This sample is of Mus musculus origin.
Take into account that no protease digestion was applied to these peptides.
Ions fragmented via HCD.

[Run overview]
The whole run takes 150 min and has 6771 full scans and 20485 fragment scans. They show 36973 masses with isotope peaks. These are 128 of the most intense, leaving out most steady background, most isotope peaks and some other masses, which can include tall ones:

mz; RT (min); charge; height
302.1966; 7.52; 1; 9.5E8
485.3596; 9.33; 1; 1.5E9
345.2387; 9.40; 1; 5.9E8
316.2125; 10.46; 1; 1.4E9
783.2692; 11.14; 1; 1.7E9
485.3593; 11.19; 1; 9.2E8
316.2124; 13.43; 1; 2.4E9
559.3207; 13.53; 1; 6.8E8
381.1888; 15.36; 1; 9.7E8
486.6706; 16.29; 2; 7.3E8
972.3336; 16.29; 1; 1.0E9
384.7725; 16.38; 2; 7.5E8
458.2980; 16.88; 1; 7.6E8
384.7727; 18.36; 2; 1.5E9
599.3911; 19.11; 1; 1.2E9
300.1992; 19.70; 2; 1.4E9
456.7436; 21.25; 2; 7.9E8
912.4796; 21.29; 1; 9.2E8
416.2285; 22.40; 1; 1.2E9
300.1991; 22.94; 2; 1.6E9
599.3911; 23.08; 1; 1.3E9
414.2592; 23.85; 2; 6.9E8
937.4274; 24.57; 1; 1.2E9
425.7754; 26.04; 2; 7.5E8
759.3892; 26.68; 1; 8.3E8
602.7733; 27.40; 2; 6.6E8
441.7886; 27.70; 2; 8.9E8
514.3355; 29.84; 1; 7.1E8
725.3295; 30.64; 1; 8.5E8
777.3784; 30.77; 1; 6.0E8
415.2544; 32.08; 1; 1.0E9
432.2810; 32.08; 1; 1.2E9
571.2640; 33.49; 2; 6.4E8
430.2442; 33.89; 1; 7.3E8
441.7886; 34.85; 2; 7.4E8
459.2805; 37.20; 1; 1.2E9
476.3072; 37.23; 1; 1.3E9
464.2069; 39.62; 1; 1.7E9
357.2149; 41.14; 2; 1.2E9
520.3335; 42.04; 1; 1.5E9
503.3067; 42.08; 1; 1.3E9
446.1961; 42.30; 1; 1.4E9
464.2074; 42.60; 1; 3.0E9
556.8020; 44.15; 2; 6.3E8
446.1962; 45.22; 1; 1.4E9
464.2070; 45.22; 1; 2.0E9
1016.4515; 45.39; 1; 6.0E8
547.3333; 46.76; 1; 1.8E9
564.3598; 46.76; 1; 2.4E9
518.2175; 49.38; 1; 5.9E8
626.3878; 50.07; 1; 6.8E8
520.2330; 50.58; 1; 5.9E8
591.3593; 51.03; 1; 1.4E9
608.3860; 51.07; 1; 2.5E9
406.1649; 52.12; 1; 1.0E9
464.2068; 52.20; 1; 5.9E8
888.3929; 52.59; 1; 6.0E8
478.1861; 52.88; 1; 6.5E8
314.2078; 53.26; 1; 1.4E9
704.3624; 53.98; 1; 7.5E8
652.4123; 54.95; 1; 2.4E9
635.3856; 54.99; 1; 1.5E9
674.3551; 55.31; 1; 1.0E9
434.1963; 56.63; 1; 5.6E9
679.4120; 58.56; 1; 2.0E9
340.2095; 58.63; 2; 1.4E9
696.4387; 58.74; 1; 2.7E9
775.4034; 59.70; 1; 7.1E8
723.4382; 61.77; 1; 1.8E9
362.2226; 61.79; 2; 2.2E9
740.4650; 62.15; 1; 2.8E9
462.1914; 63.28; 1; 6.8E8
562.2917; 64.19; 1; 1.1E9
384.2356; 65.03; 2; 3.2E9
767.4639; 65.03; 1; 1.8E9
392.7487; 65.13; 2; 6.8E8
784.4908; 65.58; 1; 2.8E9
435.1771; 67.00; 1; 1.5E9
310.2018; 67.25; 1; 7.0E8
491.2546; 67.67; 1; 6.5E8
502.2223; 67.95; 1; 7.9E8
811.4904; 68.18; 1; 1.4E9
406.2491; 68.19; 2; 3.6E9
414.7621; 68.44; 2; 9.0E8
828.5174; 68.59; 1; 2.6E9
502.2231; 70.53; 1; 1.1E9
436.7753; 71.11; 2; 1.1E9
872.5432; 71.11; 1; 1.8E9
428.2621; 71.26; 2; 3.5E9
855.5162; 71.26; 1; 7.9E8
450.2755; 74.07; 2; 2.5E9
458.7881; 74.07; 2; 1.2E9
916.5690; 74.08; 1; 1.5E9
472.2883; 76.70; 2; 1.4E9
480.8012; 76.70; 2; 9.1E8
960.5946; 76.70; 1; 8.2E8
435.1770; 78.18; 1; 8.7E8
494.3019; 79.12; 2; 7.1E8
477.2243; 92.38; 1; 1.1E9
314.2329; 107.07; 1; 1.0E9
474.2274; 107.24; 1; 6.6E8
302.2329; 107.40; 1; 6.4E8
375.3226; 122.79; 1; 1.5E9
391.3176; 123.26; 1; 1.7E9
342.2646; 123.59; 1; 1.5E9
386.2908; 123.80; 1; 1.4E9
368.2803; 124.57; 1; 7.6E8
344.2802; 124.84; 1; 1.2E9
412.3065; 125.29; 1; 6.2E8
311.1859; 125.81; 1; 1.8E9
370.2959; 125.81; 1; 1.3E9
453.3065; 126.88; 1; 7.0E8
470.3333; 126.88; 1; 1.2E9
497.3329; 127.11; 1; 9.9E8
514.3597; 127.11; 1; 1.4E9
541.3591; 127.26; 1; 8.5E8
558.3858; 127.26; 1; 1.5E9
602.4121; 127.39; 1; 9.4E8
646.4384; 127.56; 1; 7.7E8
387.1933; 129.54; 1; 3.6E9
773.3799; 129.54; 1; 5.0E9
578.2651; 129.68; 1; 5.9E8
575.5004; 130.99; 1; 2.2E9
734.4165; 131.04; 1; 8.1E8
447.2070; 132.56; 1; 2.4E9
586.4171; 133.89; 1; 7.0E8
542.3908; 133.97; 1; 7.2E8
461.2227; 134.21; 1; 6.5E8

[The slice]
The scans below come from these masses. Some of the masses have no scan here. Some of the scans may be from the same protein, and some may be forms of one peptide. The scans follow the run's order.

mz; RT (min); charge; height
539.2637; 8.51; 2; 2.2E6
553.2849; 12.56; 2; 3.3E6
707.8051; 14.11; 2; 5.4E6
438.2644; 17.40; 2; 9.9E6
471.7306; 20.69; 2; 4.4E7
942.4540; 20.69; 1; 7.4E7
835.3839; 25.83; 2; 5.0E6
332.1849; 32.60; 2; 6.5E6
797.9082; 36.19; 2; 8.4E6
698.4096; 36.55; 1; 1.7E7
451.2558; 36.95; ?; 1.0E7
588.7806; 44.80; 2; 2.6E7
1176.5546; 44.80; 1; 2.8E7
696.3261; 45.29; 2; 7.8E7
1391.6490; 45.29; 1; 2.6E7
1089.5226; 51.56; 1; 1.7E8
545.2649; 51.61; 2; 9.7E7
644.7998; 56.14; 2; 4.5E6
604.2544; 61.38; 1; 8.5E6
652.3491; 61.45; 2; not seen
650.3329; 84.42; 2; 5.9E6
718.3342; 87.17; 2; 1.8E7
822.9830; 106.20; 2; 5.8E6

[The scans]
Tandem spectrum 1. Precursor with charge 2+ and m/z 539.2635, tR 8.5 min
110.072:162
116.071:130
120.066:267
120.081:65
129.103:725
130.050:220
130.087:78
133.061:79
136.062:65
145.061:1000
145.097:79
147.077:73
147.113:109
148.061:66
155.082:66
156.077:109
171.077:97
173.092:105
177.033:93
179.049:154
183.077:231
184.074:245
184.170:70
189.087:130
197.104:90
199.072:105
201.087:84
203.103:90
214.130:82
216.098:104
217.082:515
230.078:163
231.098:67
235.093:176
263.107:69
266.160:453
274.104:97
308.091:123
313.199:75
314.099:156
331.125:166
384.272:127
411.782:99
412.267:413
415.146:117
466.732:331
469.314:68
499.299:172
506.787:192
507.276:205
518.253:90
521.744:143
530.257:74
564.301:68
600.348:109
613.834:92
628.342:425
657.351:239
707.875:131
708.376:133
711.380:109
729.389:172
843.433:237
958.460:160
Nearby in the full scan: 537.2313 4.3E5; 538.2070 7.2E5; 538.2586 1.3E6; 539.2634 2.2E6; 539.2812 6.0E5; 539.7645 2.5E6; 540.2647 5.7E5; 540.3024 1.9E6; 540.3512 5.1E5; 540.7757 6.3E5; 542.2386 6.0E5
Peptide matches:
1. GRVVSETNDT [0.99]
Protein: Keratin, type I cytoskeletal 18 (Krt18, P05784) (or a close relative)
Peak assignments: y1+ at 120.066, b2-NH3+ at 197.104, b2+ at 214.130, y2-H2O+ at 217.082, y2+ at 235.093, b3+ at 313.199, y3-H2O+ at 331.125, a4+ at 384.272, b4+ at 412.267, b5+ at 499.299, p-H2O++ at 530.257, a6+ at 600.348, b6+ at 628.342, b7-H2O+ at 711.380, b7+ at 729.389, b8+ at 843.433, b9+ at 958.460

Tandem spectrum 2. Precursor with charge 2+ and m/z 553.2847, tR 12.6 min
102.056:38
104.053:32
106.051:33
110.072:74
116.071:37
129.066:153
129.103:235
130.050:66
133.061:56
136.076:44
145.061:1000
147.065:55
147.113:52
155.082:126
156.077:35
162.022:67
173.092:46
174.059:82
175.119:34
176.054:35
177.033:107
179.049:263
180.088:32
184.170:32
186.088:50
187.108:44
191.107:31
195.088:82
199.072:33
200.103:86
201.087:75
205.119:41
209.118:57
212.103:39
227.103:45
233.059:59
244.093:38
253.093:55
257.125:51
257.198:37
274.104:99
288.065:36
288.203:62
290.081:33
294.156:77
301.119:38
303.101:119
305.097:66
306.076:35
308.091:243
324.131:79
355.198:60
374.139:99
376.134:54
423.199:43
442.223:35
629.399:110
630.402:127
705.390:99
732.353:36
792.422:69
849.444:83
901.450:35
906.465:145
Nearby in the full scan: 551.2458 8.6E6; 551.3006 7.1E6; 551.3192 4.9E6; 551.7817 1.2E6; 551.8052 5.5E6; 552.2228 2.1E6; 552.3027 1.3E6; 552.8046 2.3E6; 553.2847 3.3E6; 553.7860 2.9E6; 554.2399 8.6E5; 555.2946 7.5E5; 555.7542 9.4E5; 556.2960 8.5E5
Peptide matches:
1. AGAGGSGSRISVS [0.99]
Protein: Keratin, type I cytoskeletal 18 (Krt18, P05784) (or a close relative)
Peak assignments: y1+ at 106.051, b2+ at 129.066, y2-H2O+ at 187.108, b3+ at 200.103, y2+ at 205.119, b4+ at 257.125, b11-H2O++ at 442.223, y7+ at 705.390, y8+ at 792.422, y9+ at 849.444, b11+ at 901.450, y10+ at 906.465

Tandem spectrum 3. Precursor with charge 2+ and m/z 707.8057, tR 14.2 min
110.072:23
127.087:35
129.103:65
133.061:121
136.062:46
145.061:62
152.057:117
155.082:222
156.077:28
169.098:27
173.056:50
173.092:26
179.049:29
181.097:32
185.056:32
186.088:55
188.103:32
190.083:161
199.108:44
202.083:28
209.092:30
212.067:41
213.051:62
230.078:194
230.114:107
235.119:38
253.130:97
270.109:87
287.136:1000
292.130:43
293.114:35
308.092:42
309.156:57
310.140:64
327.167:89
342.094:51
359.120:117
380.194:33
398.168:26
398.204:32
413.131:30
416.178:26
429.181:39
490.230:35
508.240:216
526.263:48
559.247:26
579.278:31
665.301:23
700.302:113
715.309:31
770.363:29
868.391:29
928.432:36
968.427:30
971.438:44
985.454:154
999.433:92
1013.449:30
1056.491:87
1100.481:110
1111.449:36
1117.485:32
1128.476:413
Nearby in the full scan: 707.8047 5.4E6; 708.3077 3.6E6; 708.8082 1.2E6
Peptide matches:
1. DNEAGGRPAMEPGN [0.99]
Protein: Heterogeneous nuclear ribonucleoprotein U (Hnrnpu, Q8VEK3)
Peak assignments: int(PG-CO) at 127.087, y1+ at 133.061, int(PG) at 155.082, int(PA) at 169.098, y2-NH3+ at 173.056, int(AGG) at 186.088, y2+ at 190.083, a2+ at 202.083, b2-H2O+ at 212.067, b2-NH3+ at 213.051, b2+ at 230.078, y3-NH3+ at 270.109, y3+ at 287.136, b3-NH3+ at 342.094, b3+ at 359.120, y4-H2O+ at 398.168, b4-NH3+ at 413.131, y4+ at 416.178, int(PAME) at 429.181, b7+ at 700.302, y7+ at 715.309, b9+ at 868.391, y9+ at 928.432, y10-NH3+ at 968.427, a10+ at 971.438, y10+ at 985.454, b10+ at 999.433, y11+ at 1056.491, a11+ at 1100.481, b11-NH3+ at 1111.449, b11+ at 1128.476

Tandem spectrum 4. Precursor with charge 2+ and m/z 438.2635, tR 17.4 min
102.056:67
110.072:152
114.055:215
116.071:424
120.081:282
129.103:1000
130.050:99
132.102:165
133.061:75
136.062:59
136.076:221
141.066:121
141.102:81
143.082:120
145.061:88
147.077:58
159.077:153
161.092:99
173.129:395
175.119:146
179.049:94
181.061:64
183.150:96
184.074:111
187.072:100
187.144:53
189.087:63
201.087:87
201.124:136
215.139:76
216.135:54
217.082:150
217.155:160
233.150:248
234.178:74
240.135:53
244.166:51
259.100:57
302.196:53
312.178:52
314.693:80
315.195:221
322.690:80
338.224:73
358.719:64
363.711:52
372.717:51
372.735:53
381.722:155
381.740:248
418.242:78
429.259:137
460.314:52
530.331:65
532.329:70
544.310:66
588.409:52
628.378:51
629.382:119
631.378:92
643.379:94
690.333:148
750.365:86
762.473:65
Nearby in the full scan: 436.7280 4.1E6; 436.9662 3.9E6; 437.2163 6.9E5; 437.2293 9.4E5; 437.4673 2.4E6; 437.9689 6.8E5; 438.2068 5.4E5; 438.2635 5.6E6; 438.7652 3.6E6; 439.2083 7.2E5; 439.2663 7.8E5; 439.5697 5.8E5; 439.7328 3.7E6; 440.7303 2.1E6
Peptide matches:
1. [+42.0106]-ASSKKVTL [0.99]
Protein: Pirin (Pir, Q9D711)
Peak assignments: b1+ at 114.055, y1+ at 132.102, b2+ at 201.087, y2-H2O+ at 215.139, y2+ at 233.150, y6++ at 338.224, b7-H2O++ at 363.711, b7++ at 372.717, y7-H2O++ at 372.735, y7++ at 381.740, p-H2O++ at 429.259, y4+ at 460.314, b5+ at 544.310, y5+ at 588.409, b6+ at 643.379, y7+ at 762.473

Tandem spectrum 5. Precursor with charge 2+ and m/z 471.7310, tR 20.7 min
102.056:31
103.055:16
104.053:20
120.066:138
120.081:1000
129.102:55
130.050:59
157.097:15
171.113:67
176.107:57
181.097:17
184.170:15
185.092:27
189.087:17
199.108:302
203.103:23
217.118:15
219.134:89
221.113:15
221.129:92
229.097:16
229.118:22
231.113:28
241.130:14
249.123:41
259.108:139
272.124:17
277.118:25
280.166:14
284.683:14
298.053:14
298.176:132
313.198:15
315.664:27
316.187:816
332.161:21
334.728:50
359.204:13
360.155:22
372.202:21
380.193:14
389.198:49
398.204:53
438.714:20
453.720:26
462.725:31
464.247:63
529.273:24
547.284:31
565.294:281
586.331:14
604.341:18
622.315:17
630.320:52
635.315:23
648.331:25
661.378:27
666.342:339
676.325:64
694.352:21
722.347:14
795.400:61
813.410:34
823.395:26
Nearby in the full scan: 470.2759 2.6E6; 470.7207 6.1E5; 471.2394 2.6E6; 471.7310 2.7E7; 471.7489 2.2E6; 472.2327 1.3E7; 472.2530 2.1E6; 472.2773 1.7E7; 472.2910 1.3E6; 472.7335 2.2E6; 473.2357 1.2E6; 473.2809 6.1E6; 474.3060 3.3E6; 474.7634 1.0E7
Peptide matches:
1. [+42.0106]-SFTTRSTT [0.99]
Protein: Keratin, type I cytoskeletal 18 (Krt18, P05784) (or a close relative)
Peak assignments: a1+ at 102.056, y1+ at 120.066, imm F at 120.081, b1+ at 130.050, int(ST) at 189.087, y2-H2O+ at 203.103, y2+ at 221.113, a2+ at 249.123, b2-H2O+ at 259.108, b2+ at 277.118, int(TTR) at 359.204, b3-H2O+ at 360.155, y7-H2O++ at 398.204, p-H2O++ at 462.725, y4+ at 464.247, y5-H2O+ at 547.284, y5+ at 565.294, b5+ at 635.315, y6-H2O+ at 648.331, y6+ at 666.342, a6+ at 694.352, b6+ at 722.347, y7-H2O+ at 795.400, y7+ at 813.410, b7+ at 823.395

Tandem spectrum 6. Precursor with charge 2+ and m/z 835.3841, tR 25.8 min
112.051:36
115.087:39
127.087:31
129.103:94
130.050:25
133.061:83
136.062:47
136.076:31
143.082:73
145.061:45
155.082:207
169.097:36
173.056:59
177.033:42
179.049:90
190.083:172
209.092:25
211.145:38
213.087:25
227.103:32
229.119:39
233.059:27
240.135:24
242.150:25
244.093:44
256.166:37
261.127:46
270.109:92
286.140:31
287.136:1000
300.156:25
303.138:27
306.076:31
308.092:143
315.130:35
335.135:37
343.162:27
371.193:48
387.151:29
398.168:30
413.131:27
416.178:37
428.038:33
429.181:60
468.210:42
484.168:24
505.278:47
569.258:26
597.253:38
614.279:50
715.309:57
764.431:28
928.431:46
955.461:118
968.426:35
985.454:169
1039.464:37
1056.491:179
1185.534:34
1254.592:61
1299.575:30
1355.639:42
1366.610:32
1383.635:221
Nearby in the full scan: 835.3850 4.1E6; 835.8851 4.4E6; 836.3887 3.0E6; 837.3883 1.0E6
Against scan 3, this peptide measures about 255.16 Da heavier. Shared peaks include that scan's y1+, y2+, y3+, y4+, y7+, y9+, y10+ and y11+. Moved by the same mass: that scan's b3+ to 614.279 (b6+ here), b7+ to 955.461 (b10+ here), b10+ to 1254.592 (b13+ here), b11+ to 1383.635 (b14+ here).
Peptide matches:
1. AALDNEAGGRPAMEPGN [0.99]
Protein: Heterogeneous nuclear ribonucleoprotein U (Hnrnpu, Q8VEK3)
Peak assignments: a2+ at 115.087, int(PG-CO) at 127.087, y1+ at 133.061, b2+ at 143.082, int(PG) at 155.082, int(PA) at 169.097, y2-NH3+ at 173.056, y2+ at 190.083, int(EP-H2O) at 209.092, int(EP) at 227.103, int(LD) at 229.119, int(NE) at 244.093, b3+ at 256.166, y3-NH3+ at 270.109, y3+ at 287.136, int(ALD) at 300.156, int(NEA) at 315.130, int(LDN) at 343.162, b4+ at 371.193, y4-H2O+ at 398.168, y4+ at 416.178, int(PAME) at 429.181, b5-NH3+ at 468.210, b6-NH3+ at 597.253, b6+ at 614.279, y7+ at 715.309, y9+ at 928.431, b10+ at 955.461, y10-NH3+ at 968.426, y10+ at 985.454, y11-NH3+ at 1039.464, y11+ at 1056.491, y12+ at 1185.534, b13+ at 1254.592, y13+ at 1299.575, a14+ at 1355.639, b14-NH3+ at 1366.610, b14+ at 1383.635

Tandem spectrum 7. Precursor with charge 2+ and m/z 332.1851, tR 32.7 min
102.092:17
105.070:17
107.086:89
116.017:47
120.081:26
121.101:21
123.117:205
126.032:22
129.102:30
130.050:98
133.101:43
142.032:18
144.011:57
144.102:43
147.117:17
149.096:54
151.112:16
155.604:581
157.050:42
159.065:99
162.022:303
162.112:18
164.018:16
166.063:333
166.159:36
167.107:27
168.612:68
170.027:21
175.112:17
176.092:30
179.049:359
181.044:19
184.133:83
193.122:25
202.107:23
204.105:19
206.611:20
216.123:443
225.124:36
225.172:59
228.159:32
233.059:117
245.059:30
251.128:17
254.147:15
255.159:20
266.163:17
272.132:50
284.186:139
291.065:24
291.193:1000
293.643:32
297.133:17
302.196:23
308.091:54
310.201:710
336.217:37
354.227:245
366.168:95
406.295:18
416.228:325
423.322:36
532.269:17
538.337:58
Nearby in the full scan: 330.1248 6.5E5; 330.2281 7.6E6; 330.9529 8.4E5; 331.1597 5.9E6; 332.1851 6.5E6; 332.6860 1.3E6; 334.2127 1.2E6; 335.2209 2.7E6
Peptide matches: unassigned

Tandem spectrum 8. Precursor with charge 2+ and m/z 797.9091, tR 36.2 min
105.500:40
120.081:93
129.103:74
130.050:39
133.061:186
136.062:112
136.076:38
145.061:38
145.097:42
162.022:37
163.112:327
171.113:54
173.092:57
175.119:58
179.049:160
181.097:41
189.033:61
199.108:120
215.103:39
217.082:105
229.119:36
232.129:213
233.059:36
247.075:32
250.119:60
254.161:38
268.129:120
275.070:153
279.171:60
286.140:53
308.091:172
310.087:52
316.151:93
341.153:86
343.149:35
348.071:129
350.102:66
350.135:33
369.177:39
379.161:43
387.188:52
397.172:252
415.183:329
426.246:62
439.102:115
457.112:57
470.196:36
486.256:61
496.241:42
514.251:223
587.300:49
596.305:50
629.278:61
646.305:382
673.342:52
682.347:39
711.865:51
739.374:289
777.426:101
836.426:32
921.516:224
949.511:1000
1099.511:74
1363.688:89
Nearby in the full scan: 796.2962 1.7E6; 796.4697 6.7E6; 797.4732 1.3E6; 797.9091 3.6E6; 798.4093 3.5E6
Peptide matches:
1. ATPRPTDPIPTSEVN [0.99]
Protein: Golgi-specific brefeldin A-resistance guanine nucleotide exchange factor 1 (Gbf1, Q6DFZ1)
Peak assignments: y1+ at 133.061, a2+ at 145.097, b2+ at 173.092, y2-NH3+ at 215.103, y2+ at 232.129, int(PTS-H2O) at 268.129, int(PTS) at 286.140, int(SEV) at 316.151, int(PTSE) at 415.183, b4+ at 426.246, int(PTSEV) at 514.251, y6-NH3+ at 629.278, y6+ at 646.305, b13-H2O++ at 673.342, b13++ at 682.347, y13++ at 711.865, b7+ at 739.374, b8+ at 836.426, a9+ at 921.516, b9+ at 949.511, b13+ at 1363.688

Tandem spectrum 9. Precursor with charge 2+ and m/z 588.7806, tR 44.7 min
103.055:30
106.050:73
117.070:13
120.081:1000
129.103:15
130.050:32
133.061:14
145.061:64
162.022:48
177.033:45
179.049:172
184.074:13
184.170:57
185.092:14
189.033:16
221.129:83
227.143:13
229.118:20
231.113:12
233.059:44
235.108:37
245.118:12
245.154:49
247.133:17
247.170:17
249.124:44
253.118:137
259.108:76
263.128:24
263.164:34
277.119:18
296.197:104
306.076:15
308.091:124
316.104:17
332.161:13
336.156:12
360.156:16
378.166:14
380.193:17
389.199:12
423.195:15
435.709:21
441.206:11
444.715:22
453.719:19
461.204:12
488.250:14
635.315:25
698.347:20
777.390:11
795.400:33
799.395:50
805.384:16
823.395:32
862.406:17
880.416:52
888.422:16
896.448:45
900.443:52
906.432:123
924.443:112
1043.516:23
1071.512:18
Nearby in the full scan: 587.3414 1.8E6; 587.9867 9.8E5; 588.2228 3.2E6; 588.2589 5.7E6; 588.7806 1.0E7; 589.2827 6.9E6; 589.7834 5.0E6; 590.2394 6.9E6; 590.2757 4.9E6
Against scan 5, the neutral mass is about 234.10 Da heavier. The peaks in common include scan 5's b1+, b2+, b5+ and b7+. Shifted by that mass: scan 5's y4+ to 698.347 (y6+ here), y5+ to 799.395 (y7+ here), y6+ to 900.443 (y8+ here).
Peptide matches:
1. [+42.0106]-SFTTRSTTFS [0.99]
Protein: Keratin, type I cytoskeletal 18 (Krt18, P05784) (or a close relative)
Peak assignments: y1+ at 106.050, imm F at 120.081, b1+ at 130.050, y2-H2O+ at 235.108, a2+ at 249.124, y2+ at 253.118, b2-H2O+ at 259.108, b2+ at 277.119, y3-H2O+ at 336.156, b3-H2O+ at 360.156, b3+ at 378.166, b8-H2O++ at 453.719, b4-H2O+ at 461.204, b5+ at 635.315, y6+ at 698.347, a7+ at 795.400, y7+ at 799.395, b7-H2O+ at 805.384, b7+ at 823.395, a8+ at 896.448, y8+ at 900.443, b8-H2O+ at 906.432, b8+ at 924.443, a9+ at 1043.516, b9+ at 1071.512

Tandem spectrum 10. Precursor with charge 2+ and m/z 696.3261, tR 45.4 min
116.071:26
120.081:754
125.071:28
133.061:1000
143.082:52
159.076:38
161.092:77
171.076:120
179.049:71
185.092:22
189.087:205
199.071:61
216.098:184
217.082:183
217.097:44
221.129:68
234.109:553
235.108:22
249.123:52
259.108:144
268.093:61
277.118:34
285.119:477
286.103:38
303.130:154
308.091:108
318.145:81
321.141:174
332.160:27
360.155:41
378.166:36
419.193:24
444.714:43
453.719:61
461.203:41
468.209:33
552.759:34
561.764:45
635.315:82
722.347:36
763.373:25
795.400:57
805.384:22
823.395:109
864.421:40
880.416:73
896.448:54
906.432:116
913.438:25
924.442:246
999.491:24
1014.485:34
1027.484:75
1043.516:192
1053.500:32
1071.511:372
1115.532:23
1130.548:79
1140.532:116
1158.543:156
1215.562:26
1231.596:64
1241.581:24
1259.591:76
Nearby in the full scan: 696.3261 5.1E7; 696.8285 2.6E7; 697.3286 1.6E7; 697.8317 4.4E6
Compared with scan 9, this peptide measures about 215.09 Da heavier. Shared peaks include that scan's b2+, b3+, b5+, b7+, b8+ and b9+. Shifted by that mass: scan 9's y1+ to 321.141 (y3+ here), y2+ to 468.209 (y4+ here), y6+ to 913.438 (y8+ here), y7+ to 1014.485 (y9+ here), y8+ to 1115.532 (y10+ here).
Peptide matches:
1. [+42.0106]-SFTTRSTTFSTN [0.99]
Protein: Keratin, type I cytoskeletal 18 (Krt18, P05784) (or a close relative)
Peak assignments: imm F at 120.081, y1+ at 133.061, int(ST-CO) at 161.092, int(ST-H2O) at 171.076, int(ST) at 189.087, y2-H2O+ at 216.098, y2-NH3+ at 217.082, int(FS-H2O) at 217.097, y2+ at 234.109, int(FS) at 235.108, a2+ at 249.123, b2-H2O+ at 259.108, b2+ at 277.118, y3-H2O+ at 303.130, y3+ at 321.141, b3-H2O+ at 360.155, b3+ at 378.166, b8-H2O++ at 453.719, b4-H2O+ at 461.203, y4+ at 468.209, b5+ at 635.315, b6+ at 722.347, a7+ at 795.400, b7-H2O+ at 805.384, b7+ at 823.395, a8+ at 896.448, b8-H2O+ at 906.432, y8+ at 913.438, b8+ at 924.442, y9+ at 1014.485, a9+ at 1043.516, b9-H2O+ at 1053.500, b9+ at 1071.511, y10+ at 1115.532, a10+ at 1130.548, b10-H2O+ at 1140.532, b10+ at 1158.543, a11+ at 1231.596, b11-H2O+ at 1241.581, b11+ at 1259.591

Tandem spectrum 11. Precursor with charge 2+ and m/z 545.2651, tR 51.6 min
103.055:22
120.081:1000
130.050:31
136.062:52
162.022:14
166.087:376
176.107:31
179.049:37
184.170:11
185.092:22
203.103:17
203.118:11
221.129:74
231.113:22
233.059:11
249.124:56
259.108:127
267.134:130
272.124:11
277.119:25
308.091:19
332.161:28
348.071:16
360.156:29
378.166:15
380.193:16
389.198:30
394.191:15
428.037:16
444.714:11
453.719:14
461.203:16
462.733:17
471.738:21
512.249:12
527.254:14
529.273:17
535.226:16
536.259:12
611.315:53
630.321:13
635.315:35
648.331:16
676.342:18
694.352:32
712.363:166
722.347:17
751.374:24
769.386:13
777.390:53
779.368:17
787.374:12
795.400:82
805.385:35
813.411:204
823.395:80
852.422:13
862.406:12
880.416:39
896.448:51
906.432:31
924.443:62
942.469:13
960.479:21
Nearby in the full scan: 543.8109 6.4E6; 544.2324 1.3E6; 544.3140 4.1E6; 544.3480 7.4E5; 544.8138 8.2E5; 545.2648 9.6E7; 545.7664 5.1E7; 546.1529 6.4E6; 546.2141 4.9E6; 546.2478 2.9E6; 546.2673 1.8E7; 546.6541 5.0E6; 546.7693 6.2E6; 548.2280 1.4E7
Compared with scan 9, the neutral mass is about 87.03 Da lighter. The peaks in common include scan 9's b1+, b2+, b3+, b5+, b7+ and b8+. Moved by the same mass: that scan's y2+ to 166.087 (y1+ here), y6+ to 611.315 (y5+ here), y7+ to 712.363 (y6+ here), y8+ to 813.411 (y7+ here).
Peptide matches:
1. [+42.0106]-SFTTRSTTF [0.99]
Protein: Keratin, type I cytoskeletal 18 (Krt18, P05784) (or a close relative)
Peak assignments: imm F at 120.081, b1+ at 130.050, y1+ at 166.087, int(TT-H2O) at 185.092, int(TT) at 203.103, a2+ at 249.124, b2-H2O+ at 259.108, y2+ at 267.134, b2+ at 277.119, b3-H2O+ at 360.156, b3+ at 378.166, b8-H2O++ at 453.719, b4-H2O+ at 461.203, y8-H2O++ at 471.738, p-H2O++ at 536.259, y5+ at 611.315, b5+ at 635.315, y6-H2O+ at 694.352, y6+ at 712.363, b6+ at 722.347, y7-H2O+ at 795.400, b7-H2O+ at 805.385, y7+ at 813.411, b7+ at 823.395, a8+ at 896.448, b8-H2O+ at 906.432, b8+ at 924.443, y8-H2O+ at 942.469, y8+ at 960.479

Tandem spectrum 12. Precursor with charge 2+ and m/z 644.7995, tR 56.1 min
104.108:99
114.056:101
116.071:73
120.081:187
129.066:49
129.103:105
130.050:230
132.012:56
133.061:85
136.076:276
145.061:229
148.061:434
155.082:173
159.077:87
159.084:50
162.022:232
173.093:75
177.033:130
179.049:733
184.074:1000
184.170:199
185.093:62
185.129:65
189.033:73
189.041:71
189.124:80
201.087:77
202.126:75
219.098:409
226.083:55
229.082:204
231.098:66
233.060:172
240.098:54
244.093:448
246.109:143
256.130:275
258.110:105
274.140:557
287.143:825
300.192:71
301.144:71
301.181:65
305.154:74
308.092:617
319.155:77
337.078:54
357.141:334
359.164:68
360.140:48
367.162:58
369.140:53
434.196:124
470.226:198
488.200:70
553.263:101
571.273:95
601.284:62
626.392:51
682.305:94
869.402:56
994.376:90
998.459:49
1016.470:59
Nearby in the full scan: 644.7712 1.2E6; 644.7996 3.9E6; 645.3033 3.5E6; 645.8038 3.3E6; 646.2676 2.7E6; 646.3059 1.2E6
Peptide matches:
1. [+42.0106]-ADQLTEEQIAE [0.99]
Protein: Calmodulin-1 (Calm1, P0DP26) (or a close relative)
Peak assignments: b1+ at 114.056, y1-H2O+ at 130.050, y1+ at 148.061, a2+ at 201.087, y2+ at 219.098, b2+ at 229.082, b3+ at 357.141, int(TEE) at 360.140, b4+ at 470.226, int(TEEQ) at 488.200, b5-H2O+ at 553.263, b5+ at 571.273, b6-H2O+ at 682.305

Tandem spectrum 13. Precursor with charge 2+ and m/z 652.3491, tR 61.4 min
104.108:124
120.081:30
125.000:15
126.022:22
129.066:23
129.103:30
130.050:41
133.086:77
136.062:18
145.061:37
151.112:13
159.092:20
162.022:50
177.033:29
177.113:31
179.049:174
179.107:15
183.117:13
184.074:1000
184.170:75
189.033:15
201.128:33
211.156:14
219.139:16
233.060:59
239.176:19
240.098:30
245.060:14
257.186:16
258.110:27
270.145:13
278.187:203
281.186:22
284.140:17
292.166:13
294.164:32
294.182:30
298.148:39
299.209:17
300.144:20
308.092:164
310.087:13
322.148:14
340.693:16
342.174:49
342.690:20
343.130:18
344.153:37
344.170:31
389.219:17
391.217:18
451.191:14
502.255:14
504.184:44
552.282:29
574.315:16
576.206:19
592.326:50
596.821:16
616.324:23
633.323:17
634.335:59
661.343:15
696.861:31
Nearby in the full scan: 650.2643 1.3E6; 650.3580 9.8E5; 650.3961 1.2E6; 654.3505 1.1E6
Peptide matches: no peptide assigned

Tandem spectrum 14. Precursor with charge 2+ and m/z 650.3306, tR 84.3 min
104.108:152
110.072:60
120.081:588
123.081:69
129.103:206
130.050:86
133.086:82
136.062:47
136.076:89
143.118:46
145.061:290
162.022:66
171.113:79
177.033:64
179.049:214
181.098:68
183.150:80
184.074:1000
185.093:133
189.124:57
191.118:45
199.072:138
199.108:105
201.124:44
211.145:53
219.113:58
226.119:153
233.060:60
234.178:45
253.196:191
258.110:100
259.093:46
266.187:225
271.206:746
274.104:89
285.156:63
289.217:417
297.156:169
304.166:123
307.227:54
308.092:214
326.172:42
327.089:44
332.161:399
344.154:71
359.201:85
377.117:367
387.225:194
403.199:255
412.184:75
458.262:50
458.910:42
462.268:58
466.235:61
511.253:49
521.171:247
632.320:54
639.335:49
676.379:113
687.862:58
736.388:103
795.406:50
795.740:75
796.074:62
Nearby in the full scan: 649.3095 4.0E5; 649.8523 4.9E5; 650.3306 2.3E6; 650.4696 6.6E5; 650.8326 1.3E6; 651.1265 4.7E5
Peptide matches:
1. [+42.0106]-AAFAVDPQAPTLG [0.99]
Protein: Nucleoporin NUP35 (Nup35, Q8R4R6)
Peak assignments: imm F at 120.081, y2-H2O+ at 171.113, b2+ at 185.093, y2+ at 189.124, a3+ at 304.166, b3+ at 332.161, y4+ at 387.225, b4+ at 403.199, y5+ at 458.262

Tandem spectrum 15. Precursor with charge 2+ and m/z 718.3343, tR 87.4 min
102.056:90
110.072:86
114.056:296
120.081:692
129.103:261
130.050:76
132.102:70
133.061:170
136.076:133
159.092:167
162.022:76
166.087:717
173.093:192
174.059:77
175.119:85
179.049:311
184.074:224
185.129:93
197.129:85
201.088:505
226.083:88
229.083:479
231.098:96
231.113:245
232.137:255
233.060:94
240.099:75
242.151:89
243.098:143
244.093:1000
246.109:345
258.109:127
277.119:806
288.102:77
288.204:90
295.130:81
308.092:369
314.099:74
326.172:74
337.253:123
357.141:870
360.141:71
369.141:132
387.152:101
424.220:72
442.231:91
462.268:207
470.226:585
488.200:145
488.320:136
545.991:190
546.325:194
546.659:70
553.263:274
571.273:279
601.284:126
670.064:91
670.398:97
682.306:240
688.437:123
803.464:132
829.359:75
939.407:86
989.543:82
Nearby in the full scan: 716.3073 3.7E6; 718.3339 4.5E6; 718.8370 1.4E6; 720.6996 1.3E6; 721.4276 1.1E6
Compared with scan 12, the neutral mass is about 147.07 Da heavier. Recurring here: that scan's b1+, b2+, b3+, b4+ and b5+. Moved by the same mass: scan 12's y1+ to 295.130 (y2+ here).
Peptide matches:
1. [+42.0106]-ADQLTEEQIAEF [0.99]
Protein: Calmodulin-1 (Calm1, P0DP26) (or a close relative)
Peak assignments: imm E at 102.056, b1+ at 114.056, imm F at 120.081, y1+ at 166.087, int(IA) at 185.129, a2+ at 201.088, b2+ at 229.083, int(TE) at 231.098, int(EQ-H2O) at 240.099, int(QL) at 242.151, int(DQ) at 244.093, int(EQ) at 258.109, y2-H2O+ at 277.119, y2+ at 295.130, b3+ at 357.141, int(TEE) at 360.141, int(EEQ-H2O) at 369.141, int(EEQ) at 387.152, a4+ at 442.231, b4+ at 470.226, int(TEEQ) at 488.200, b5-H2O+ at 553.263, b5+ at 571.273, b6-H2O+ at 682.306, b7+ at 829.359, b8-H2O+ at 939.407

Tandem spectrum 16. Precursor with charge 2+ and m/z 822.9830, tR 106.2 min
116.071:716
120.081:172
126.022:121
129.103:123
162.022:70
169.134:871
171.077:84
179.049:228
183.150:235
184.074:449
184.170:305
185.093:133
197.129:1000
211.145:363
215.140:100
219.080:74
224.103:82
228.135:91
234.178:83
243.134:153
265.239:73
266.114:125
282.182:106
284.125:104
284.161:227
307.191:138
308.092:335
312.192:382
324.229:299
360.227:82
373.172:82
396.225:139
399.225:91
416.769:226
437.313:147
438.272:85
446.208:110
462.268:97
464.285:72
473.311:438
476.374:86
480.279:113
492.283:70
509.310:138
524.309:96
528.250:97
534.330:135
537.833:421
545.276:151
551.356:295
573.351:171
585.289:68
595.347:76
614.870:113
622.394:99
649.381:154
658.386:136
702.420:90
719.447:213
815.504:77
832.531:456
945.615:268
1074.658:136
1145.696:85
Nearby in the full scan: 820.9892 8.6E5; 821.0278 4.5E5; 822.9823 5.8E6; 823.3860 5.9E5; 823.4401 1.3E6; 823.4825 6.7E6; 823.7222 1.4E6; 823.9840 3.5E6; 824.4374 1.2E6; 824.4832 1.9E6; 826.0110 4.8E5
Peptide matches:
1. PIILNPALIEATSPVP [0.99]
Protein: Golgi-specific brefeldin A-resistance guanine nucleotide exchange factor 1 (Gbf1, Q6DFZ1)
Peak assignments: y1+ at 116.071, a2+ at 183.150, y2-H2O+ at 197.129, b2+ at 211.145, y2+ at 215.140, int(PAL) at 282.182, int(SPV) at 284.161, y3+ at 312.192, b3+ at 324.229, int(LNPA) at 396.225, y4+ at 399.225, b4+ at 437.313, int(ILNP) at 438.272, int(PALIE) at 524.309, b5-NH3+ at 534.330, b5+ at 551.356, int(PALIEA) at 595.347, b7-NH3+ at 702.420, b7+ at 719.447, b8-NH3+ at 815.504, b8+ at 832.531, b9+ at 945.615, b10+ at 1074.658, b11+ at 1145.696

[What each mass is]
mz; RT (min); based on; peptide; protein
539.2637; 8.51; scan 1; GRVVSETNDT; Krt18 (or a close relative)
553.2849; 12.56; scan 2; AGAGGSGSRISVS; Krt18 (or a close relative)
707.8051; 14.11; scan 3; DNEAGGRPAMEPGN; Hnrnpu
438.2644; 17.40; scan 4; [+42.0106]-ASSKKVTL; Pir
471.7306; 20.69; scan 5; [+42.0106]-SFTTRSTT; Krt18 (or a close relative)
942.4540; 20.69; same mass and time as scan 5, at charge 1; [+42.0106]-SFTTRSTT; Krt18 (or a close relative)
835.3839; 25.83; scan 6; AALDNEAGGRPAMEPGN; Hnrnpu
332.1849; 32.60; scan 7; unknown; -
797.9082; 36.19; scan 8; ATPRPTDPIPTSEVN; Gbf1
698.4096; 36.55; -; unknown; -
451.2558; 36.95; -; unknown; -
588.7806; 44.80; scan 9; [+42.0106]-SFTTRSTTFS; Krt18 (or a close relative)
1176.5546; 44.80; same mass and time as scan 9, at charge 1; [+42.0106]-SFTTRSTTFS; Krt18 (or a close relative)
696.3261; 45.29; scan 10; [+42.0106]-SFTTRSTTFSTN; Krt18 (or a close relative)
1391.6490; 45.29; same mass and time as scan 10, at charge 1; [+42.0106]-SFTTRSTTFSTN; Krt18 (or a close relative)
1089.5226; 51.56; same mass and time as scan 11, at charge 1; [+42.0106]-SFTTRSTTF; Krt18 (or a close relative)
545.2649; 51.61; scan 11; [+42.0106]-SFTTRSTTF; Krt18 (or a close relative)
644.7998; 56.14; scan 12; [+42.0106]-ADQLTEEQIAE; Calm1 (or a close relative)
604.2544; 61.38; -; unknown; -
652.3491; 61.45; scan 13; unknown; -
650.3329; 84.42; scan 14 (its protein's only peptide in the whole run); [+42.0106]-AAFAVDPQAPTLG; Nup35 (rests on one peptide)
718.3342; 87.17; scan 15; [+42.0106]-ADQLTEEQIAEF; Calm1 (or a close relative)
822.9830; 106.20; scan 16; PIILNPALIEATSPVP; Gbf1

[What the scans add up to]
- Scans 1, 2, 5, 9, 10 and 11: 6 peptides of Keratin, type I cytoskeletal 18 (Krt18, P05784). These scans cover residues 2-13, 38-50 and 409-418 of its 423 residues.
- Scans 3 and 6: 2 peptides of Heterogeneous nuclear ribonucleoprotein U (Hnrnpu, Q8VEK3). These scans cover residues 40-56 of its 800 residues.
- Scans 8 and 16: 2 peptides of Golgi-specific brefeldin A-resistance guanine nucleotide exchange factor 1 (Gbf1, Q6DFZ1). These scans cover residues 1829-1844 and 1847-1861 of its 1861 residues.
- Scans 12 and 15: 2 peptides of Calmodulin-1 (Calm1, P0DP26). These scans cover residues 2-13 of its 149 residues. Each could also come from a close relative.